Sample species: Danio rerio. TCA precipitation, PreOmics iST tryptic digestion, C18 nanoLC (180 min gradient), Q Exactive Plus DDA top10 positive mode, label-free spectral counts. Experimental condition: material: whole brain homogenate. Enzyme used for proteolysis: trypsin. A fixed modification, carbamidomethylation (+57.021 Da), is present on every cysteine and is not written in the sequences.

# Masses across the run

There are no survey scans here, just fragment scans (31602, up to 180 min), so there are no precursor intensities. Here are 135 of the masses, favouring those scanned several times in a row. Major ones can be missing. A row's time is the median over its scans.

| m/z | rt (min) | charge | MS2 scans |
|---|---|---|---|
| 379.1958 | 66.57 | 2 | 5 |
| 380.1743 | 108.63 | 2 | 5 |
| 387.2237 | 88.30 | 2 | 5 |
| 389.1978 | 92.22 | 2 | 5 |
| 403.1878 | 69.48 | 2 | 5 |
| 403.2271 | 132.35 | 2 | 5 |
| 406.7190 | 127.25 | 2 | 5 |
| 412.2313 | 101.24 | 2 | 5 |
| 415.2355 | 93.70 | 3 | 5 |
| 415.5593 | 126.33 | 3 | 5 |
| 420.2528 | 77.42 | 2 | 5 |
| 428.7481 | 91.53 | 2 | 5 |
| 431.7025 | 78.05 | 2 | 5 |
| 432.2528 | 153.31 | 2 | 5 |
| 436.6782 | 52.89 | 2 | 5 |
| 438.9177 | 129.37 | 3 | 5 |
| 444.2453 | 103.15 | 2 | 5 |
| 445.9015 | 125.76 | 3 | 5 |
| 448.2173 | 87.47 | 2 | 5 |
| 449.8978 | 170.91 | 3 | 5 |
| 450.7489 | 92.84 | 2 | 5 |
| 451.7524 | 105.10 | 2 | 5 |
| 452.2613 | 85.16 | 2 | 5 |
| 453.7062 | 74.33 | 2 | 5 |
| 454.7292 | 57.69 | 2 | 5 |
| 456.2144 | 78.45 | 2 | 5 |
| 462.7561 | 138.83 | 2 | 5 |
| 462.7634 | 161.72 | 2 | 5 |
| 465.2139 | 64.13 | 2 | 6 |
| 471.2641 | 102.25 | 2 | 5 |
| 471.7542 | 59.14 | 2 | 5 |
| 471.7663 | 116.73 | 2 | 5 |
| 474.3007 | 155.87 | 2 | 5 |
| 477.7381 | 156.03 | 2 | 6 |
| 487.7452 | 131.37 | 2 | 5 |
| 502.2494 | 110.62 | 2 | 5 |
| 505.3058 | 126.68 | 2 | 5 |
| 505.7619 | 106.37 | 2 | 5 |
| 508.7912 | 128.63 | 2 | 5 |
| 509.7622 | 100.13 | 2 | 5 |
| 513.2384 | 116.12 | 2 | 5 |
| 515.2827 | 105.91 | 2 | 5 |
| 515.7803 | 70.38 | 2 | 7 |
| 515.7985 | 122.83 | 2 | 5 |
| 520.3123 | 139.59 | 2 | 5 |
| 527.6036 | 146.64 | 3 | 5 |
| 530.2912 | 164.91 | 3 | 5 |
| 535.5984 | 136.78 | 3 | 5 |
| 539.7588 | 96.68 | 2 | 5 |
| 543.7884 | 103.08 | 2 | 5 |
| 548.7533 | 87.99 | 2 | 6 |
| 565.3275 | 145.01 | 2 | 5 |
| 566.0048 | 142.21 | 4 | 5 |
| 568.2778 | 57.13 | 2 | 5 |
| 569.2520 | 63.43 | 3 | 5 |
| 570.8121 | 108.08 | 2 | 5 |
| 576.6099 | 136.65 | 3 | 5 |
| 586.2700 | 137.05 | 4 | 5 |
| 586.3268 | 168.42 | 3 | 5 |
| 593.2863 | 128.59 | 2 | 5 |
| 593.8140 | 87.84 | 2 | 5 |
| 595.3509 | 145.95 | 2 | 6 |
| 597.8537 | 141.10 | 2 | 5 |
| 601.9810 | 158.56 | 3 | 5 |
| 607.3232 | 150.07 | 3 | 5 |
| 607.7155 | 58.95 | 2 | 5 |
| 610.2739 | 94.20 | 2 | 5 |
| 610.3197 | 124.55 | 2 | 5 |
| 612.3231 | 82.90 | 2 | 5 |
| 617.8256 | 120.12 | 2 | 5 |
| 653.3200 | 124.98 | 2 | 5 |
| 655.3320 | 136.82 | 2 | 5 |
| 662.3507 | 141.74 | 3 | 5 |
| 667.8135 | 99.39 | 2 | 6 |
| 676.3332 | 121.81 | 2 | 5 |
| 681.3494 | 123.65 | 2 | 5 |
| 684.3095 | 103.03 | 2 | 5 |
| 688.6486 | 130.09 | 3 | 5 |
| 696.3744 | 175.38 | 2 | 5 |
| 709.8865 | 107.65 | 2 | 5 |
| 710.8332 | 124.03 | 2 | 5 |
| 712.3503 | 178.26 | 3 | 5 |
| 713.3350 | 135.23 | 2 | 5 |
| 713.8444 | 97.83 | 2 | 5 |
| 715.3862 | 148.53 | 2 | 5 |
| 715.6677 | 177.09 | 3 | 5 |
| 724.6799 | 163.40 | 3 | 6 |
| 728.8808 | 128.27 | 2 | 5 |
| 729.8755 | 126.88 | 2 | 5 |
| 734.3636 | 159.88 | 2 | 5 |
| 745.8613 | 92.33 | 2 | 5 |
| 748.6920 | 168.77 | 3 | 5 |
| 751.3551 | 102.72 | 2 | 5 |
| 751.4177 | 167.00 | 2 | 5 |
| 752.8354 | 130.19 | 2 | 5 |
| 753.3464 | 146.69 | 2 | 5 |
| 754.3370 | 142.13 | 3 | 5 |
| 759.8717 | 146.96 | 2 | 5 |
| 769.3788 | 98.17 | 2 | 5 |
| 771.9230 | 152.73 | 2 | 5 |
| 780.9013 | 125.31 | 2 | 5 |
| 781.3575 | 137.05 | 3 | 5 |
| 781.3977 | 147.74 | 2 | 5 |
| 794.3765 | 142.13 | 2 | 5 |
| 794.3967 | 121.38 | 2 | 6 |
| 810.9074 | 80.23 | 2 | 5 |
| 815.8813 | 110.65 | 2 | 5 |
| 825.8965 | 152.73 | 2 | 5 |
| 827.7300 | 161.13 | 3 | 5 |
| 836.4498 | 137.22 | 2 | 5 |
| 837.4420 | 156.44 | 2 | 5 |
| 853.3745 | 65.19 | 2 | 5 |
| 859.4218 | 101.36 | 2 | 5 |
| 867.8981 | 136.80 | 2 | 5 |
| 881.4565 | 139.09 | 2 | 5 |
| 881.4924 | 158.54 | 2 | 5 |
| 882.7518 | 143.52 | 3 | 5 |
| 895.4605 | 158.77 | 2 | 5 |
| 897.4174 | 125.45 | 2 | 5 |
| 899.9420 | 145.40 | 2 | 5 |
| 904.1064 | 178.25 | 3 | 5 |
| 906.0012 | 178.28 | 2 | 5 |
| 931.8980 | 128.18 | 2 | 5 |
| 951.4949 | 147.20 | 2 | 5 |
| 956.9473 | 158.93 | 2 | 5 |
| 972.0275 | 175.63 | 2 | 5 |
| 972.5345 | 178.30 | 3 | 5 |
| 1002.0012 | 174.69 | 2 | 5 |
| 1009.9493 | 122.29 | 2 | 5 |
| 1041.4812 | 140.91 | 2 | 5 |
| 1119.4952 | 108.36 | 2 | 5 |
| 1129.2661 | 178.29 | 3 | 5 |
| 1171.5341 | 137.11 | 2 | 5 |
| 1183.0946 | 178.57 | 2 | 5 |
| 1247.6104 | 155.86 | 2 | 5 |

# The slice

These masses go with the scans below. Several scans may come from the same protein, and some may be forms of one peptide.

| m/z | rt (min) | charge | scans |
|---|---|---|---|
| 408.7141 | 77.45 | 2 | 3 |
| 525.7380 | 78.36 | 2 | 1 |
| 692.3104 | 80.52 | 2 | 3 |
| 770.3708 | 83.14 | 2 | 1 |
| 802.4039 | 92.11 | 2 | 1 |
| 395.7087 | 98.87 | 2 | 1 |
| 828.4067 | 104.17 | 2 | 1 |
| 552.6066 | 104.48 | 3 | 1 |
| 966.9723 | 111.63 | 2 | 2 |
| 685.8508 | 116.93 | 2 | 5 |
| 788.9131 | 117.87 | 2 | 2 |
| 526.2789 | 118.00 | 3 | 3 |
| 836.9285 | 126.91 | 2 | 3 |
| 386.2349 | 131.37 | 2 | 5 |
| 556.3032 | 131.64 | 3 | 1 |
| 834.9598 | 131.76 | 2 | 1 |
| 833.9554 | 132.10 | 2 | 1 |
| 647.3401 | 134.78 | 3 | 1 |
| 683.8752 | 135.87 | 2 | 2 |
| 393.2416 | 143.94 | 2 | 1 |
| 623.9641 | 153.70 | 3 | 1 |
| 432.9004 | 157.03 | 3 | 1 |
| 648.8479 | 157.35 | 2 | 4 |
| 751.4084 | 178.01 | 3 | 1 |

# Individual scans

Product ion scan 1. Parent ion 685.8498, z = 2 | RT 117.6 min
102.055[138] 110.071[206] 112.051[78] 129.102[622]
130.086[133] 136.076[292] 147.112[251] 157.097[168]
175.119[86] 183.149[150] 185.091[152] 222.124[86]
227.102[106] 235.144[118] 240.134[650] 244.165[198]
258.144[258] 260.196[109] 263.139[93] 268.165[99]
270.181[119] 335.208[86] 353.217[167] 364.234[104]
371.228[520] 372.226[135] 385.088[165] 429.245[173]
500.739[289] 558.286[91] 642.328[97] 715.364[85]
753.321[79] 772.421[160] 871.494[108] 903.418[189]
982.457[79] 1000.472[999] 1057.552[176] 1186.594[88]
Fragment matches: 102.055 (immonium E), 129.102 (y1-H2O), 130.086 (y1-NH3), 147.112 (y1), 157.097 (a2), 185.091 (b2), 258.144 (y3-NH3), 372.226 (y4), 429.245 (y5), 558.286 (y6), 642.328 (y13^2+), 772.421 (y8), 871.494 (y9), 1057.552 (y11), 1186.594 (y12)
Assignment: SPEGEVTLEGPGAK, high; or EKIPPNWEETK, very low
The evidence is split between these peptides.
Source protein: Periaxin (prx, A0AB32T901)

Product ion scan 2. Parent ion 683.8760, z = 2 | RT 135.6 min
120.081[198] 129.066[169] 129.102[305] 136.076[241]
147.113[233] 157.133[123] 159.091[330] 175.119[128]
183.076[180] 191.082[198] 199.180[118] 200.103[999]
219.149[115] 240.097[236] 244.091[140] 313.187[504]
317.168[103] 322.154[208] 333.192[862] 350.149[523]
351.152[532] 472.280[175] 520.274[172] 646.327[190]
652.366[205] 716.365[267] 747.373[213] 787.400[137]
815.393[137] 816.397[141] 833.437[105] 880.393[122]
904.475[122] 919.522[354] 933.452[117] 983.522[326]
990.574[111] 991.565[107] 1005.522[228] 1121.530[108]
Fragment matches: 129.102 (y1-H2O), 147.113 (y1), 183.076 (b2-NH3), 200.103 (b2), 313.187 (b3), 472.280 (y4), 652.366 (y6-CH4SO), 716.365 (y6), 787.400 (y7), 919.522 (y9-CH4SO), 983.522 (y9)
Assignment: AQIAPVAPM[Oxidation]PDLK, very high
Source protein: Microtubule-associated protein (maptb, A0AB32TN86)

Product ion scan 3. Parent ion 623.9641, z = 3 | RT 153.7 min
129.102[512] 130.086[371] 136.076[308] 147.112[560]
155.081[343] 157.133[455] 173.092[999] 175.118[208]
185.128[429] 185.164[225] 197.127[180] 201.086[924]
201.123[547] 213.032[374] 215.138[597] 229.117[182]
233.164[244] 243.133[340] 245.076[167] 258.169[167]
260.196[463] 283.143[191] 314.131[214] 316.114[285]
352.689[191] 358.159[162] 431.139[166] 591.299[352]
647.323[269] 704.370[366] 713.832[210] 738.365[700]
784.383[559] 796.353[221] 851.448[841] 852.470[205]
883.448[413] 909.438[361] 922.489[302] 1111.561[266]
Fragment matches: 129.102 (y1-H2O), 130.086 (y1-NH3), 147.112 (y1), 173.092 (a2), 201.086 (b2), 260.196 (y2), 316.114 (int(EDA)), 358.159 (int(LED)), 431.139 (int(DAED)), 647.323 (y5), 713.832 (y12^2+), 784.383 (y6), 883.448 (y7), 1111.561 (y9)
Assignment: AELEDAEDIVHEEELK picked at isotope +1, high
Source protein: Microtubule-associated protein 1A isoform X1 (map1aa, A0A8M1QUZ1)

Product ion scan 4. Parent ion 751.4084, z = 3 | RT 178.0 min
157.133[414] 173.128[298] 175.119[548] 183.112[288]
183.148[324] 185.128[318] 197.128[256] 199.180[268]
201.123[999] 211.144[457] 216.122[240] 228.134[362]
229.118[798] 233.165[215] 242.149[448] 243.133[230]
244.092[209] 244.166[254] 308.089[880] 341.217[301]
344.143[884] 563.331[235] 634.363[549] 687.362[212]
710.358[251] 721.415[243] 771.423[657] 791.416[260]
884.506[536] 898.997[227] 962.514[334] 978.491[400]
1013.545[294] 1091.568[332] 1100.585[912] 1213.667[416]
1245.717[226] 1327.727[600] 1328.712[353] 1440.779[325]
Fragment matches: 175.119 (y1), 201.123 (a2), 228.134 (int(LN)), 229.118 (b2), 242.149 (int(QL)), 243.133 (int(EL)), 341.217 (int(LLN)), 344.143 (b3), 563.331 (y4), 634.363 (y5), 771.423 (y6), 884.506 (y7), 1013.545 (y8), 1100.585 (y9), 1213.667 (y10), 1327.727 (y11), 1440.779 (y12)
Assignment: IDDLNAGLLNLSELHAFQLR, very high
Source protein: Embryonic alpha globin e1 (hbae1.1, Q7ZT21)

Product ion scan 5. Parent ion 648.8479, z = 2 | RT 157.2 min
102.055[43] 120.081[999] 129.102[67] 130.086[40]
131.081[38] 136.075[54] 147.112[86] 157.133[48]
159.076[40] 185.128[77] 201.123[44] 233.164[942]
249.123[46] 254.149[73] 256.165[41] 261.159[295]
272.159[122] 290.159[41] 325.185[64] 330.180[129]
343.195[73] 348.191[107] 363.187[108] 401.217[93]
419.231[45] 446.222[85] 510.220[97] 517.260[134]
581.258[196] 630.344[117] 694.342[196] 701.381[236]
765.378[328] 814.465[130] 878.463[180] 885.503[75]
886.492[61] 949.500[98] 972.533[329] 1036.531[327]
Fragment matches: 102.055 (immonium E), 120.081 (immonium F), 129.102 (y1-H2O), 130.086 (y1-NH3), 131.081 (int(SA-CO)), 147.112 (y1), 157.133 (int(AL-CO)), 159.076 (int(SA)), 185.128 (int(AL)), 201.123 (int(LS)), 233.164 (a2), 254.149 (int(LSA-H2O)), 256.165 (int(ALA)), 261.159 (b2), 272.159 (int(LSA)), 330.180 (b3-H2O), 343.195 (int(SALA)), 348.191 (b3), 363.187 (y3), 401.217 (b4-H2O), 419.231 (b4), 446.222 (y4-CH4SO), 510.220 (y4), 517.260 (y5-CH4SO), 581.258 (y5), 630.344 (y6-CH4SO), 694.342 (y6), 701.381 (y7-CH4SO), 765.378 (y7), 814.465 (y8-CH4SO), 878.463 (y8), 885.503 (y9-CH4SO), 949.500 (y9), 972.533 (y10-CH4SO), 1036.531 (y10)
Assignment: FLSALALAM[Oxidation]SEK, very high
Source protein: Embryonic alpha globin e1 (hbae1.1, Q7ZT21)

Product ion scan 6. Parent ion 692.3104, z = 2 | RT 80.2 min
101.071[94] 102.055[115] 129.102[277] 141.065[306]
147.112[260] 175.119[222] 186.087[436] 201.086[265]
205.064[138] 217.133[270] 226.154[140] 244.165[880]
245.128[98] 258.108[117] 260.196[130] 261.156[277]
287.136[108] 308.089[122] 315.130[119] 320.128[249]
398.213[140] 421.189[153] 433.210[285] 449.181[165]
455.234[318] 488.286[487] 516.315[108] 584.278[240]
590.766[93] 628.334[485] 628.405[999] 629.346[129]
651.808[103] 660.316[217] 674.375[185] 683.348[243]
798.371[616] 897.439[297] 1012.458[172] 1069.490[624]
Fragment matches: 102.055 (immonium E), 129.102 (y1-H2O), 147.112 (y1), 186.087 (b3), 258.108 (int(GAE)), 261.156 (y3), 287.136 (a4), 315.130 (b4), 398.213 (y4), 455.234 (y5), 584.278 (y6), 590.766 (y12-H2O^2+), 683.348 (y7), 798.371 (y8), 897.439 (y9), 1012.458 (y10), 1069.490 (y11)
Assignment: GGAEGDVDVEGHGGK, very high
Source protein: Periaxin (prx, A0AB32T901)

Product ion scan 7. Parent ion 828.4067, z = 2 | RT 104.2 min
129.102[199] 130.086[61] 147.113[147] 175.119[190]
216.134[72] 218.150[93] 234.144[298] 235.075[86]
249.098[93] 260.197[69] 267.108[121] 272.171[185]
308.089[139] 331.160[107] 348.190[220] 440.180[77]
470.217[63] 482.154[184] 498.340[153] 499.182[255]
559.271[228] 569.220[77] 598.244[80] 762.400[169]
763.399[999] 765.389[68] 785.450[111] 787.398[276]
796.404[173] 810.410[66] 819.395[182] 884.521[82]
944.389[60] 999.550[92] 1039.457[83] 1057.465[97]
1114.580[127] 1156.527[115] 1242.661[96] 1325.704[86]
Fragment matches: 175.119 (y1), 249.098 (b2-H2O), 267.108 (b2), 498.340 (y4), 785.450 (y7), 796.404 (p-CH4SO^2+), 819.395 (p-H2O^2+), 884.521 (y8), 999.550 (y9), 1114.580 (y10), 1242.661 (y11), 1325.704 (y12-CH4SO)
Assignment: EHM[Oxidation]KDDVTGEPLIR, very high
Source protein: Adenylate kinase 2, mitochondrial (ak2, Q1L8L9)

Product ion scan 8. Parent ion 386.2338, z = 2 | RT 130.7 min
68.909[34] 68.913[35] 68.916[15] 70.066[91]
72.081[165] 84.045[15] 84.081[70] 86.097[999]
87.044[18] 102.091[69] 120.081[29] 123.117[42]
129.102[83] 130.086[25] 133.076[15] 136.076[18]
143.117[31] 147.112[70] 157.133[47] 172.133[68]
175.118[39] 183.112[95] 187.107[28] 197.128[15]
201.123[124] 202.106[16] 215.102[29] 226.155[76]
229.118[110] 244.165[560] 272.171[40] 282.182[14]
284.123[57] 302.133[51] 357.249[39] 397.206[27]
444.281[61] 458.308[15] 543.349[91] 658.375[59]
Fragment matches: 70.066 (immonium P), 72.081 (immonium V), 84.081 (immonium K-NH3), 86.097 (immonium L/I), 129.102 (y1-H2O), 130.086 (y1-NH3), 147.112 (y1), 187.107 (int(VS)), 201.123 (a2), 215.102 (int(DV)), 226.155 (y2-H2O), 229.118 (b2), 244.165 (y2), 284.123 (int(DVS-H2O)), 302.133 (int(DVS)), 357.249 (y3), 397.206 (b4-H2O), 444.281 (y4), 543.349 (y5), 658.375 (y6)
Assignment: LDVSLPK, very high
Source protein: Periaxin (prx, A0AB32T901)

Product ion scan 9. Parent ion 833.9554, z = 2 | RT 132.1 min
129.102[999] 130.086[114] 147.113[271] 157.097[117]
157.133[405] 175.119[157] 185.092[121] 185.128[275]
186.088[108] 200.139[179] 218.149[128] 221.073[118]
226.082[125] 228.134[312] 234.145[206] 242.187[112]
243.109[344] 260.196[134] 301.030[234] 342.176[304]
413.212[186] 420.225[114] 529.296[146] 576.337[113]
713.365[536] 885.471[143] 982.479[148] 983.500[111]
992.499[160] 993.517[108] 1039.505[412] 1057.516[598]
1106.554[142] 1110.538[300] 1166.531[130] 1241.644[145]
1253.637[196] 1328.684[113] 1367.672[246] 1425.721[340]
Fragment matches: 129.102 (y1-H2O), 130.086 (y1-NH3), 147.113 (y1), 242.187 (b2), 260.196 (y2), 529.296 (y5), 713.365 (y14^2+), 885.471 (y8), 1241.644 (y12), 1328.684 (y13), 1425.721 (y14)
Assignment: LKPSGGEINIEGPDIK, high
Source protein: Periaxin (prx, A0AB32T901)

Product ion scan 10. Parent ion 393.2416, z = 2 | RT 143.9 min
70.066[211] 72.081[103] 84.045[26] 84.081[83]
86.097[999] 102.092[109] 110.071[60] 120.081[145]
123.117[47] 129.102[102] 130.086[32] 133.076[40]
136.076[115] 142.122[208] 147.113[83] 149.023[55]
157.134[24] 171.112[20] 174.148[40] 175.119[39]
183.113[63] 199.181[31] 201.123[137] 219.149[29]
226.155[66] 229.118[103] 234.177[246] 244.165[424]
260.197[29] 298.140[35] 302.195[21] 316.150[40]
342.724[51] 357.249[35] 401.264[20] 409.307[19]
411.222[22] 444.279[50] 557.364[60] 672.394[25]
Fragment matches: 70.066 (immonium P), 84.081 (immonium K-NH3), 86.097 (immonium L/I), 129.102 (y1-H2O), 130.086 (y1-NH3), 147.113 (y1), 201.123 (a2), 226.155 (y2-H2O), 229.118 (b2), 244.165 (y2), 298.140 (int(DIS-H2O)), 316.150 (int(DIS)), 357.249 (y3), 411.222 (b4-H2O), 444.279 (y4), 557.364 (y5), 672.394 (y6)
Assignment: LDISLPK, very low; or IDISLPK, very low; or IDLSLPK, very low; or IDLSIPK, very low
The sequence fits with Ile and with Leu.
Source protein: Periaxin (prx, A0AB32T901)

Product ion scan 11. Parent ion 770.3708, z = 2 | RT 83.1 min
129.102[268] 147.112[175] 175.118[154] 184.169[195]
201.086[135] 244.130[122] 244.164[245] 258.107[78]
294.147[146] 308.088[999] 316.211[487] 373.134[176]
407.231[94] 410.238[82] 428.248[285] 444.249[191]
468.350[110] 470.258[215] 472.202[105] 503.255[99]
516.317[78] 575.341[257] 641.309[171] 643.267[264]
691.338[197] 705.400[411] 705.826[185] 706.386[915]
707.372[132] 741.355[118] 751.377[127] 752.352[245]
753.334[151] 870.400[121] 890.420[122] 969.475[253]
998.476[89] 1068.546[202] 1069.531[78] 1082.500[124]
Fragment matches: 129.102 (y1-H2O), 147.112 (y1), 201.086 (b2), 244.130 (y3-NH3), 258.107 (b3), 373.134 (b4), 472.202 (b5), 503.255 (y6), 741.355 (y8), 870.400 (y9), 969.475 (y10), 1068.546 (y11)
Assignment: AEGDVVVETHGGQGGK, very high
Source protein: Periaxin (prx, A0AB32T901)

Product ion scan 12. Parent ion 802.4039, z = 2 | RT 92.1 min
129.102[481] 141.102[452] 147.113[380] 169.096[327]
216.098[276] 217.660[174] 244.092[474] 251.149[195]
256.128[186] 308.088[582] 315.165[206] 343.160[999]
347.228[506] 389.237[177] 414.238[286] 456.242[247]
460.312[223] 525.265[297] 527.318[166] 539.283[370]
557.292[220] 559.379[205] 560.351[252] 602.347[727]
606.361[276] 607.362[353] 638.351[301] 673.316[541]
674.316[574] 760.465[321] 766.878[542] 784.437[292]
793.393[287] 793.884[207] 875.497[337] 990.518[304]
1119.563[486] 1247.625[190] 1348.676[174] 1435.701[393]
Fragment matches: 129.102 (y1-H2O), 141.102 (a2), 147.113 (y1), 169.096 (b2), 256.128 (b3), 560.351 (y5), 760.465 (y7), 766.878 (y14^2+), 793.393 (p-H2O^2+), 793.884 (p-NH3^2+), 875.497 (y8), 990.518 (y9), 1119.563 (y10), 1247.625 (y11), 1348.676 (y12), 1435.701 (y13)
Assignment: APSTQEDDTVSGIRK, very high
Source protein: Adenylate kinase 2, mitochondrial (ak2, Q1L8L9)

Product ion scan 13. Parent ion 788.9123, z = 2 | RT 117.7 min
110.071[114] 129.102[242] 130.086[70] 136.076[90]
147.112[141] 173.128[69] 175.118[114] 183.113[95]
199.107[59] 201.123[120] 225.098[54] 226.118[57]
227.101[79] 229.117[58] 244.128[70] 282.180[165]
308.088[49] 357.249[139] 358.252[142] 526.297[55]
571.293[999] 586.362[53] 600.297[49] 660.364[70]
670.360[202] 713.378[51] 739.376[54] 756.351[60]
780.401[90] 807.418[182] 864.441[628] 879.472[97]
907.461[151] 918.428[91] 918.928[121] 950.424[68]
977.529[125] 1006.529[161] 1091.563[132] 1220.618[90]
Fragment matches: 110.071 (immonium H), 129.102 (a2), 173.128 (int(SL-CO)), 175.118 (y1), 183.113 (int(SL-H2O)), 201.123 (int(SL)), 226.118 (b3-H2O), 244.128 (b3), 571.293 (y6), 600.297 (b6), 670.360 (y7), 713.378 (b7), 739.376 (y15^2+), 780.401 (p-NH3^2+), 807.418 (y8), 864.441 (y9), 907.461 (b9), 977.529 (y10), 1006.529 (b10), 1091.563 (y11), 1220.618 (y12)
Assignment: VGSLENIGHVPGGGQR, very high
Source protein: Microtubule-associated protein (maptb, A0AB32TN86)

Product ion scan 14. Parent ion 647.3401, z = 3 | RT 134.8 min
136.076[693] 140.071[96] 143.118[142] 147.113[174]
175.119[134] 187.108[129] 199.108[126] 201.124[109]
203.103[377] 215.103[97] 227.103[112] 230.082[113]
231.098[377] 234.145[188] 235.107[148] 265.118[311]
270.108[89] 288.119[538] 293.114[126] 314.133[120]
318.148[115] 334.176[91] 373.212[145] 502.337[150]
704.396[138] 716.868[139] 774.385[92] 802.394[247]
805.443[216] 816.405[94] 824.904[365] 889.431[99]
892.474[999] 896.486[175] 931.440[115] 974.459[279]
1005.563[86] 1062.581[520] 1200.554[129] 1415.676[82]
Fragment matches: 147.113 (y1), 187.108 (y2-NH3), 802.394 (y8), 816.405 (b16-H2O^2+), 896.486 (b9), 931.440 (y9)
Assignment: LKPSGGEINIEGPDIESGK, low
Source protein: Periaxin (prx, A0AB32T901), if the peptide is right

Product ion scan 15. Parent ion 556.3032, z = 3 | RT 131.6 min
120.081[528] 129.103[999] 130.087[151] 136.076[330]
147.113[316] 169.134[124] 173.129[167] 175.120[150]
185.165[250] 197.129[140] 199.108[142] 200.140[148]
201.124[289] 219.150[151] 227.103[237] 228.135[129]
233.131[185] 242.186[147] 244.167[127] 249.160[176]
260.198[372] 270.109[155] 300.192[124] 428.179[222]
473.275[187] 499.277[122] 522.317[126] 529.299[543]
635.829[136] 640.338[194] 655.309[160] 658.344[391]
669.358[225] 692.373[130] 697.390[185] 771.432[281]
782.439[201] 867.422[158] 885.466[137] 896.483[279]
Same neutral mass as scan 9, in a different charge state and at about the same time. Shared peaks include that scan's b2, y1, y2, y5 and y8.
Fragment matches: 129.103 (y1-H2O), 130.087 (y1-NH3), 147.113 (y1), 242.186 (b2), 260.198 (y2), 270.109 (int(GPD)), 428.179 (int(PSGGE)), 529.299 (y5), 640.338 (y6-H2O), 658.344 (y6), 669.358 (b7), 771.432 (y7), 782.439 (b8), 885.466 (y8), 896.483 (b9)
Assignment: LKPSGGEINIEGPDIK, very high
Source protein: Periaxin (prx, A0AB32T901)

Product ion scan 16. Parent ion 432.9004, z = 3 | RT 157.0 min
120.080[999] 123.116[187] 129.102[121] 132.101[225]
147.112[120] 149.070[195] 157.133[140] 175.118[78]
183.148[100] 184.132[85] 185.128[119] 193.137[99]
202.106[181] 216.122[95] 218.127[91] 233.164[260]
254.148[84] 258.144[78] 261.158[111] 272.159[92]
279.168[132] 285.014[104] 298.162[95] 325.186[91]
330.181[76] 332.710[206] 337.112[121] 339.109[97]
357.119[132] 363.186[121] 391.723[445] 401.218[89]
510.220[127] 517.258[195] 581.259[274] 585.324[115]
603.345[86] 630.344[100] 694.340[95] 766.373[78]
Same neutral mass as scan 5, at another charge and at about the same time. The peaks in common include that scan's b2, y1, y3, y4, y5 and y6.
Fragment matches: 120.080 (immonium F), 129.102 (y1-H2O), 147.112 (y1), 233.164 (a2), 254.148 (int(LSA-H2O)), 258.144 (y2-H2O), 261.158 (b2), 272.159 (int(LSA)), 330.181 (b3-H2O), 363.186 (y3), 401.218 (b4-H2O), 510.220 (y4), 517.258 (y5-CH4SO), 581.259 (y5), 603.345 (b6), 630.344 (y6-CH4SO), 694.340 (y6)
Assignment: FLSALALAM[Oxidation]SEK, very high
Source protein: Embryonic alpha globin e1 (hbae1.1, Q7ZT21)

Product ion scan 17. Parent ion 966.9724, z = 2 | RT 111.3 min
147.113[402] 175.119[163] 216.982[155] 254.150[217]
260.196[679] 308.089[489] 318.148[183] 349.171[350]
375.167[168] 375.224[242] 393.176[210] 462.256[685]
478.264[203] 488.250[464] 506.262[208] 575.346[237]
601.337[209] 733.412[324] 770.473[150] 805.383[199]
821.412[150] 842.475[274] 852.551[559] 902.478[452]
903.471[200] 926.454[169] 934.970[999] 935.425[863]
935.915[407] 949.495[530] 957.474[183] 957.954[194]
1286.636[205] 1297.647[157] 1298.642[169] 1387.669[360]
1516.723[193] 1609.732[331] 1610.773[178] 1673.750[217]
Fragment matches: 147.113 (y1), 254.150 (b3-CH4SO), 260.196 (y2), 318.148 (b3), 375.224 (y3), 842.475 (y7), 934.970 (p-CH4SO^2+), 1286.636 (y11), 1516.723 (y13), 1673.750 (b15)
Assignment: IGM[Oxidation]VETNSQDRPVDDIK, very high
Source protein: Peptidyl-prolyl cis-trans isomerase-like 1 isoform X1 (ppil1, A0AC58JRN1)

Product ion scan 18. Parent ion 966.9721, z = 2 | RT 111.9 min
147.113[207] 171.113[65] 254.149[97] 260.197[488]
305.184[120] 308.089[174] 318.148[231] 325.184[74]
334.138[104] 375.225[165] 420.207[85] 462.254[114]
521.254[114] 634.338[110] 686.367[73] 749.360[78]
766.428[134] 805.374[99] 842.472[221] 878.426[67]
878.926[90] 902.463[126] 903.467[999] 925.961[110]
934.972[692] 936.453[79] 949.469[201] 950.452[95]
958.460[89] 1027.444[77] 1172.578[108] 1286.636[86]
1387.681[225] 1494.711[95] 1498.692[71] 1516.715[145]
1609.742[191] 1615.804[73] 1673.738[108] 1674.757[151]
The same precursor as scan 17. Recurring here: that scan's b3, b15, y1, y2, y3, y7, y11 and y13.
Fragment matches: 147.113 (y1), 171.113 (b2), 254.149 (b3-CH4SO), 260.197 (y2), 318.148 (b3), 375.225 (y3), 686.367 (y6), 842.472 (y7), 934.972 (p-CH4SO^2+), 958.460 (p-NH3^2+), 1172.578 (y10), 1286.636 (y11), 1387.681 (y12), 1494.711 (b14-CH4SO), 1498.692 (y13-H2O), 1516.715 (y13), 1609.742 (b15-CH4SO), 1615.804 (y14), 1673.738 (b15)
Assignment: IGM[Oxidation]VETNSQDRPVDDIK, very high
Source protein: Peptidyl-prolyl cis-trans isomerase-like 1 isoform X1 (ppil1, A0AC58JRN1)

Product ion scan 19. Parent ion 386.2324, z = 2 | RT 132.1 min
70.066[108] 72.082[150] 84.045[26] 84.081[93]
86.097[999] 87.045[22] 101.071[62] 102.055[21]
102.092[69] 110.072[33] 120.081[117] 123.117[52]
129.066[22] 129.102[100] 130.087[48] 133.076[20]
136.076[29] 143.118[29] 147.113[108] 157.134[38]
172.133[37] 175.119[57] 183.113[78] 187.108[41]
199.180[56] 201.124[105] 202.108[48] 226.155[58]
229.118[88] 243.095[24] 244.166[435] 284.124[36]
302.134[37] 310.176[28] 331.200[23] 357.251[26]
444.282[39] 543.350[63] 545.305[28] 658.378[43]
The same precursor as scan 8. The peaks in common include that scan's b2, y1, y2, y3, y4, y5 and y6.
Fragment matches: 70.066 (immonium P), 72.082 (immonium V), 84.081 (immonium K-NH3), 86.097 (immonium L/I), 129.102 (y1-H2O), 130.087 (y1-NH3), 147.113 (y1), 187.108 (int(VS)), 201.124 (a2), 226.155 (y2-H2O), 229.118 (b2), 244.166 (y2), 284.124 (int(DVS-H2O)), 302.134 (int(DVS)), 310.176 (b3-H2O), 357.251 (y3), 444.282 (y4), 543.350 (y5), 658.378 (y6)
Assignment: LDVSLPK, high
Source protein: Periaxin (prx, A0AB32T901)

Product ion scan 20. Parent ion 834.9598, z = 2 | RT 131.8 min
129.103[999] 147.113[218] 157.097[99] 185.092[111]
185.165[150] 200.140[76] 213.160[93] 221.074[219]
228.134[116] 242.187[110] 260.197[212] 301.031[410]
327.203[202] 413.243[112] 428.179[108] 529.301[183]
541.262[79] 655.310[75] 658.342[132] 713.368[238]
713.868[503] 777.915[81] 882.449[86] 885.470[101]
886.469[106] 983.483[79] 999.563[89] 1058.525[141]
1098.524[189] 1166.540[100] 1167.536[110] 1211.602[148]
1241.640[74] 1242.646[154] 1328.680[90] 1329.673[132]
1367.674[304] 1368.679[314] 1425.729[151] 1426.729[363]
Fragment matches: 129.103 (y1-H2O), 147.113 (y1), 242.187 (b2), 260.197 (y2), 428.179 (int(PSGGE)), 529.301 (y5), 541.262 (int(PSGGEI)), 658.342 (y6), 713.368 (y14^2+), 713.868 (y14^2+ 13C), 885.470 (y8), 886.469 (y8 13C), 1241.640 (y12), 1242.646 (y12 13C), 1328.680 (y13), 1329.673 (y13 13C), 1425.729 (y14), 1426.729 (y14 13C)
Assignment: LKPSGGEINIEGPDIK picked at isotope +2, very high
Source protein: Periaxin (prx, A0AB32T901)

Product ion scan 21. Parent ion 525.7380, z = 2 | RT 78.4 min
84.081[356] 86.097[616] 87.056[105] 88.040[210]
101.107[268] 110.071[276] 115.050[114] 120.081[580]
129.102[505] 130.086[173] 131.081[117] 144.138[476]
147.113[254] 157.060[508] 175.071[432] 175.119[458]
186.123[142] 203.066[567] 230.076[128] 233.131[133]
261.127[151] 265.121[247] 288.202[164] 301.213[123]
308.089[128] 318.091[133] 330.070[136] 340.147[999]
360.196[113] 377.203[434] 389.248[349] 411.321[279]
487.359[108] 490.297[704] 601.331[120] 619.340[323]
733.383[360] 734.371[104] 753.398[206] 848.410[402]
Fragment matches: 86.097 (immonium L/I), 87.056 (immonium N), 88.040 (immonium D), 175.071 (a2), 175.119 (y1), 203.066 (b2), 288.202 (y2), 318.091 (b3), 389.248 (y3), 490.297 (y4), 601.331 (y5-H2O), 619.340 (y5), 733.383 (y6), 848.410 (y7)
Assignment: SDDNETTLR, very high
Source protein: Adenylate kinase 2, mitochondrial (ak2, Q1L8L9)

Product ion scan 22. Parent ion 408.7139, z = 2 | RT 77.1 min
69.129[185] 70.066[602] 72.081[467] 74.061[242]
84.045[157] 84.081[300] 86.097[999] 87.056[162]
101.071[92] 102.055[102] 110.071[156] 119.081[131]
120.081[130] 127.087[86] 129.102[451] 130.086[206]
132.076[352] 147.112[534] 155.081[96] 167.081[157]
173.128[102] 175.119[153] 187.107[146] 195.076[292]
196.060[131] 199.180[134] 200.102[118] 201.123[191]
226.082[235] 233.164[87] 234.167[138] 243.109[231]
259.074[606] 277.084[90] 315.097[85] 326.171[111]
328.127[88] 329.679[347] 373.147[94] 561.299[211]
Fragment matches: 70.066 (immonium P), 74.061 (a1), 84.045 (immonium E-H2O), 86.097 (immonium L/I), 102.055 (immonium E), 175.119 (y1), 329.679 (y6^2+), 561.299 (y5)
Assignment: TGPGSIER, high
Source protein: Microtubule-associated protein (maptb, A0AB32TN86)

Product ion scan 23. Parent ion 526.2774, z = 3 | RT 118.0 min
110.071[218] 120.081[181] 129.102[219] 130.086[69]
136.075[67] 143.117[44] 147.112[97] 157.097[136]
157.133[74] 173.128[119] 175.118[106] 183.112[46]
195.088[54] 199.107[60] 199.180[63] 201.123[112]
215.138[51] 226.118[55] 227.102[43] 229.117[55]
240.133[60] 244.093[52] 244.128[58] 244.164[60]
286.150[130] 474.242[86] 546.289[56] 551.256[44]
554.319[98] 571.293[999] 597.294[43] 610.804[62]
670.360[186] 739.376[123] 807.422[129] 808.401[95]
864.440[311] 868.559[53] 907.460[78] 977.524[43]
Same neutral mass as scan 13, in a different charge state and at about the same time. Recurring here: that scan's b9, y1, y6, y7, y8, y9, y10 and y15^2+.
Fragment matches: 110.071 (immonium H), 129.102 (a2), 157.097 (b2), 173.128 (int(SL-CO)), 175.118 (y1), 183.112 (int(SL-H2O)), 195.088 (int(GH)), 201.123 (int(SL)), 226.118 (b3-H2O), 244.093 (int(EN)), 244.128 (b3), 286.150 (y6^2+), 474.242 (y5), 546.289 (y11^2+), 571.293 (y6), 610.804 (y12^2+), 670.360 (y7), 739.376 (y15^2+), 807.422 (y8), 864.440 (y9), 907.460 (b9), 977.524 (y10)
Assignment: VGSLENIGHVPGGGQR, very high
Source protein: Microtubule-associated protein (maptb, A0AB32TN86)

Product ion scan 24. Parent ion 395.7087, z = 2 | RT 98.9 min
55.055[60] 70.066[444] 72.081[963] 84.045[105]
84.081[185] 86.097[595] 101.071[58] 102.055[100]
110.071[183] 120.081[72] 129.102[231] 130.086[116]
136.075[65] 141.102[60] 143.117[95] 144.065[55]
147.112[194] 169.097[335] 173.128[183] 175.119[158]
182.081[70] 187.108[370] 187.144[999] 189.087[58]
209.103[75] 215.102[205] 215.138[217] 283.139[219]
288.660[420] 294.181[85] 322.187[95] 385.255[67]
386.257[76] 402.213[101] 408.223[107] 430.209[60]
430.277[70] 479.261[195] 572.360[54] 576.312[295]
Fragment matches: 70.066 (immonium P), 72.081 (immonium V), 84.081 (immonium K-NH3), 120.081 (immonium F), 129.102 (y1-H2O), 130.086 (y1-NH3), 141.102 (int(PA-CO)), 147.112 (y1), 169.097 (int(PA)), 187.108 (a2), 215.102 (b2), 283.139 (int(PAN)), 288.660 (y5^2+), 294.181 (y2), 408.223 (y3), 430.209 (int(PANF)), 479.261 (y4), 576.312 (y5)
Assignment: VDPANFK, very high
Source protein: Embryonic alpha globin e1 (hbae1.1, Q7ZT21)

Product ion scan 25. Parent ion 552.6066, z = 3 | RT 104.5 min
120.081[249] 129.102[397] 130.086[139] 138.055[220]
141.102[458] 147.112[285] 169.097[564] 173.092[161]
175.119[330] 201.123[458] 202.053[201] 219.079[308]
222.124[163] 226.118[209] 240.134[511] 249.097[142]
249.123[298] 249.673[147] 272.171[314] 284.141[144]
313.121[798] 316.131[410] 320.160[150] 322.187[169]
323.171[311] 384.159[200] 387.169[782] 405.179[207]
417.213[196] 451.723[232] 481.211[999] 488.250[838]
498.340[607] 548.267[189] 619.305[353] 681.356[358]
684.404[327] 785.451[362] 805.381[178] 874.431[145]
Same neutral mass as scan 7, in a different charge state and at about the same time. Shared peaks include scan 7's y1, y4 and y7.
Fragment matches: 175.119 (y1), 249.097 (b2-H2O), 249.673 (y4^2+), 498.340 (y4), 684.404 (y6), 785.451 (y7)
Assignment: EHM[Oxidation]KDDVTGEPLIR, high
Source protein: Adenylate kinase 2, mitochondrial (ak2, Q1L8L9)

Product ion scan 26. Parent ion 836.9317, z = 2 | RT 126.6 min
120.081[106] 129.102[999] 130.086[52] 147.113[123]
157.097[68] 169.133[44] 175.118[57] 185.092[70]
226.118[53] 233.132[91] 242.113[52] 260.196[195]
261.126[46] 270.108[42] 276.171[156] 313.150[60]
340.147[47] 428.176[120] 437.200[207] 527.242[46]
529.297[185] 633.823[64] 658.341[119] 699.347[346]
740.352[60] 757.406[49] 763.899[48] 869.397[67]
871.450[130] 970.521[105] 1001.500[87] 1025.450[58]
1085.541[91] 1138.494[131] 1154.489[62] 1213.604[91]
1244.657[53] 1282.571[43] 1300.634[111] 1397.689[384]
Fragment matches: 120.081 (immonium F), 129.102 (y1-H2O), 130.086 (y1-NH3), 147.113 (y1), 157.097 (int(PS-CO)), 185.092 (int(PS)), 242.113 (int(PSG)), 260.196 (y2), 270.108 (int(GPD)), 276.171 (b2), 313.150 (int(PSGA)), 428.176 (int(PSGAD)), 527.242 (int(PSGADV)), 529.297 (y5), 658.341 (y6), 699.347 (y14^2+), 757.406 (y7), 871.450 (y8), 970.521 (y9), 1085.541 (y10), 1213.604 (y12), 1300.634 (y13), 1397.689 (y14)
Assignment: FKPSGADVNVEGPDIK, very high
Source protein: Periaxin (prx, A0AB32T901)

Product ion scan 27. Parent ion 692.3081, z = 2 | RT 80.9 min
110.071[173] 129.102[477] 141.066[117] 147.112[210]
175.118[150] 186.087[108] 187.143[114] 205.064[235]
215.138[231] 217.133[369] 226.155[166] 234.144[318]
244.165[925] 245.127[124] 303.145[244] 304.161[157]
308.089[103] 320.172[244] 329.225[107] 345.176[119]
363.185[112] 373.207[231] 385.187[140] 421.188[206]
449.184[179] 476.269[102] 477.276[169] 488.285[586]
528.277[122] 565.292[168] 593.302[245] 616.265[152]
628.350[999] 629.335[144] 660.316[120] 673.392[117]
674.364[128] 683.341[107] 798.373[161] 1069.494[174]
Same precursor as scan 6. Shared peaks include scan 6's b3, y1, y7, y8 and y11.
Fragment matches: 110.071 (immonium H), 129.102 (y1-H2O), 147.112 (y1), 186.087 (b3), 683.341 (y7), 798.373 (y8), 1069.494 (y11)
Assignment: GGAEGDVDVEGHGGK, high
Source protein: Periaxin (prx, A0AB32T901)

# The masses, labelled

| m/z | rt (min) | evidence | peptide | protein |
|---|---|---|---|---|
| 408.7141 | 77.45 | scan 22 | TGPGSIER | maptb |
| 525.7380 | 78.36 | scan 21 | SDDNETTLR | ak2 |
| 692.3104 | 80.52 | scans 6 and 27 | GGAEGDVDVEGHGGK | prx |
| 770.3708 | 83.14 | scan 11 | AEGDVVVETHGGQGGK | prx |
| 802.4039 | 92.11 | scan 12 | APSTQEDDTVSGIRK | ak2 |
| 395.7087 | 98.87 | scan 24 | VDPANFK | hbae1.1 |
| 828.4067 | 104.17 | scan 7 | EHM[Oxidation]KDDVTGEPLIR | ak2 |
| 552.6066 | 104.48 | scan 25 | EHM[Oxidation]KDDVTGEPLIR | ak2 |
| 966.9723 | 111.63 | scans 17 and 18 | IGM[Oxidation]VETNSQDRPVDDIK | ppil1 |
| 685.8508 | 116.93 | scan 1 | SPEGEVTLEGPGAK | prx |
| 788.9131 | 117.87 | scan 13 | VGSLENIGHVPGGGQR | maptb |
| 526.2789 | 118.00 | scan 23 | VGSLENIGHVPGGGQR | maptb |
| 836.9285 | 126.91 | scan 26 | FKPSGADVNVEGPDIK | prx |
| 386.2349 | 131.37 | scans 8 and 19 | LDVSLPK | prx |
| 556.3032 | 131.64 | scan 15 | LKPSGGEINIEGPDIK | prx |
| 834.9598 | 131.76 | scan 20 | LKPSGGEINIEGPDIK picked at isotope +2 | prx |
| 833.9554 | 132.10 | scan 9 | LKPSGGEINIEGPDIK | prx |
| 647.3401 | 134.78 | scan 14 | LKPSGGEINIEGPDIESGK (uncertain) | prx, if the peptide is right |
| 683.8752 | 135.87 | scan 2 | AQIAPVAPM[Oxidation]PDLK | maptb |
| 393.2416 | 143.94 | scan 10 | LDISLPK (I or L uncertain) | prx |
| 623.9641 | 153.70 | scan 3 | AELEDAEDIVHEEELK picked at isotope +1 | map1aa |
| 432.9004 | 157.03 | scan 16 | FLSALALAM[Oxidation]SEK | hbae1.1 |
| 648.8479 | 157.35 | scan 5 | FLSALALAM[Oxidation]SEK | hbae1.1 |
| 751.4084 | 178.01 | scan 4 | IDDLNAGLLNLSELHAFQLR | hbae1.1 |

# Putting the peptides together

- Scans 1, 6, 8, 9, 10, 11, 15, 19, 20, 26 and 27: 7 peptides of Periaxin (prx, A0AB32T901). These scans cover residues 590-596, 599-612, 755-761, 1346-1361, 1435-1450, 1466-1480 and 1493-1508 of its 4299 residues. Scan 14 may belong here too.
- Scans 2, 13, 22 and 23: 3 peptides of Microtubule-associated protein (maptb, A0AB32TN86). These scans cover residues 591-598, 644-656 and 723-738 of its 810 residues.
- Scans 4, 5, 16 and 24: 3 peptides of Embryonic alpha globin e1 (hbae1.1, Q7ZT21). These scans cover residues 75-101 and 130-141 of its 143 residues.
- Scans 7, 12, 21 and 25: 3 peptides of Adenylate kinase 2, mitochondrial (ak2, Q1L8L9). These scans cover residues 2-16, 163-176 and 178-186 of its 241 residues.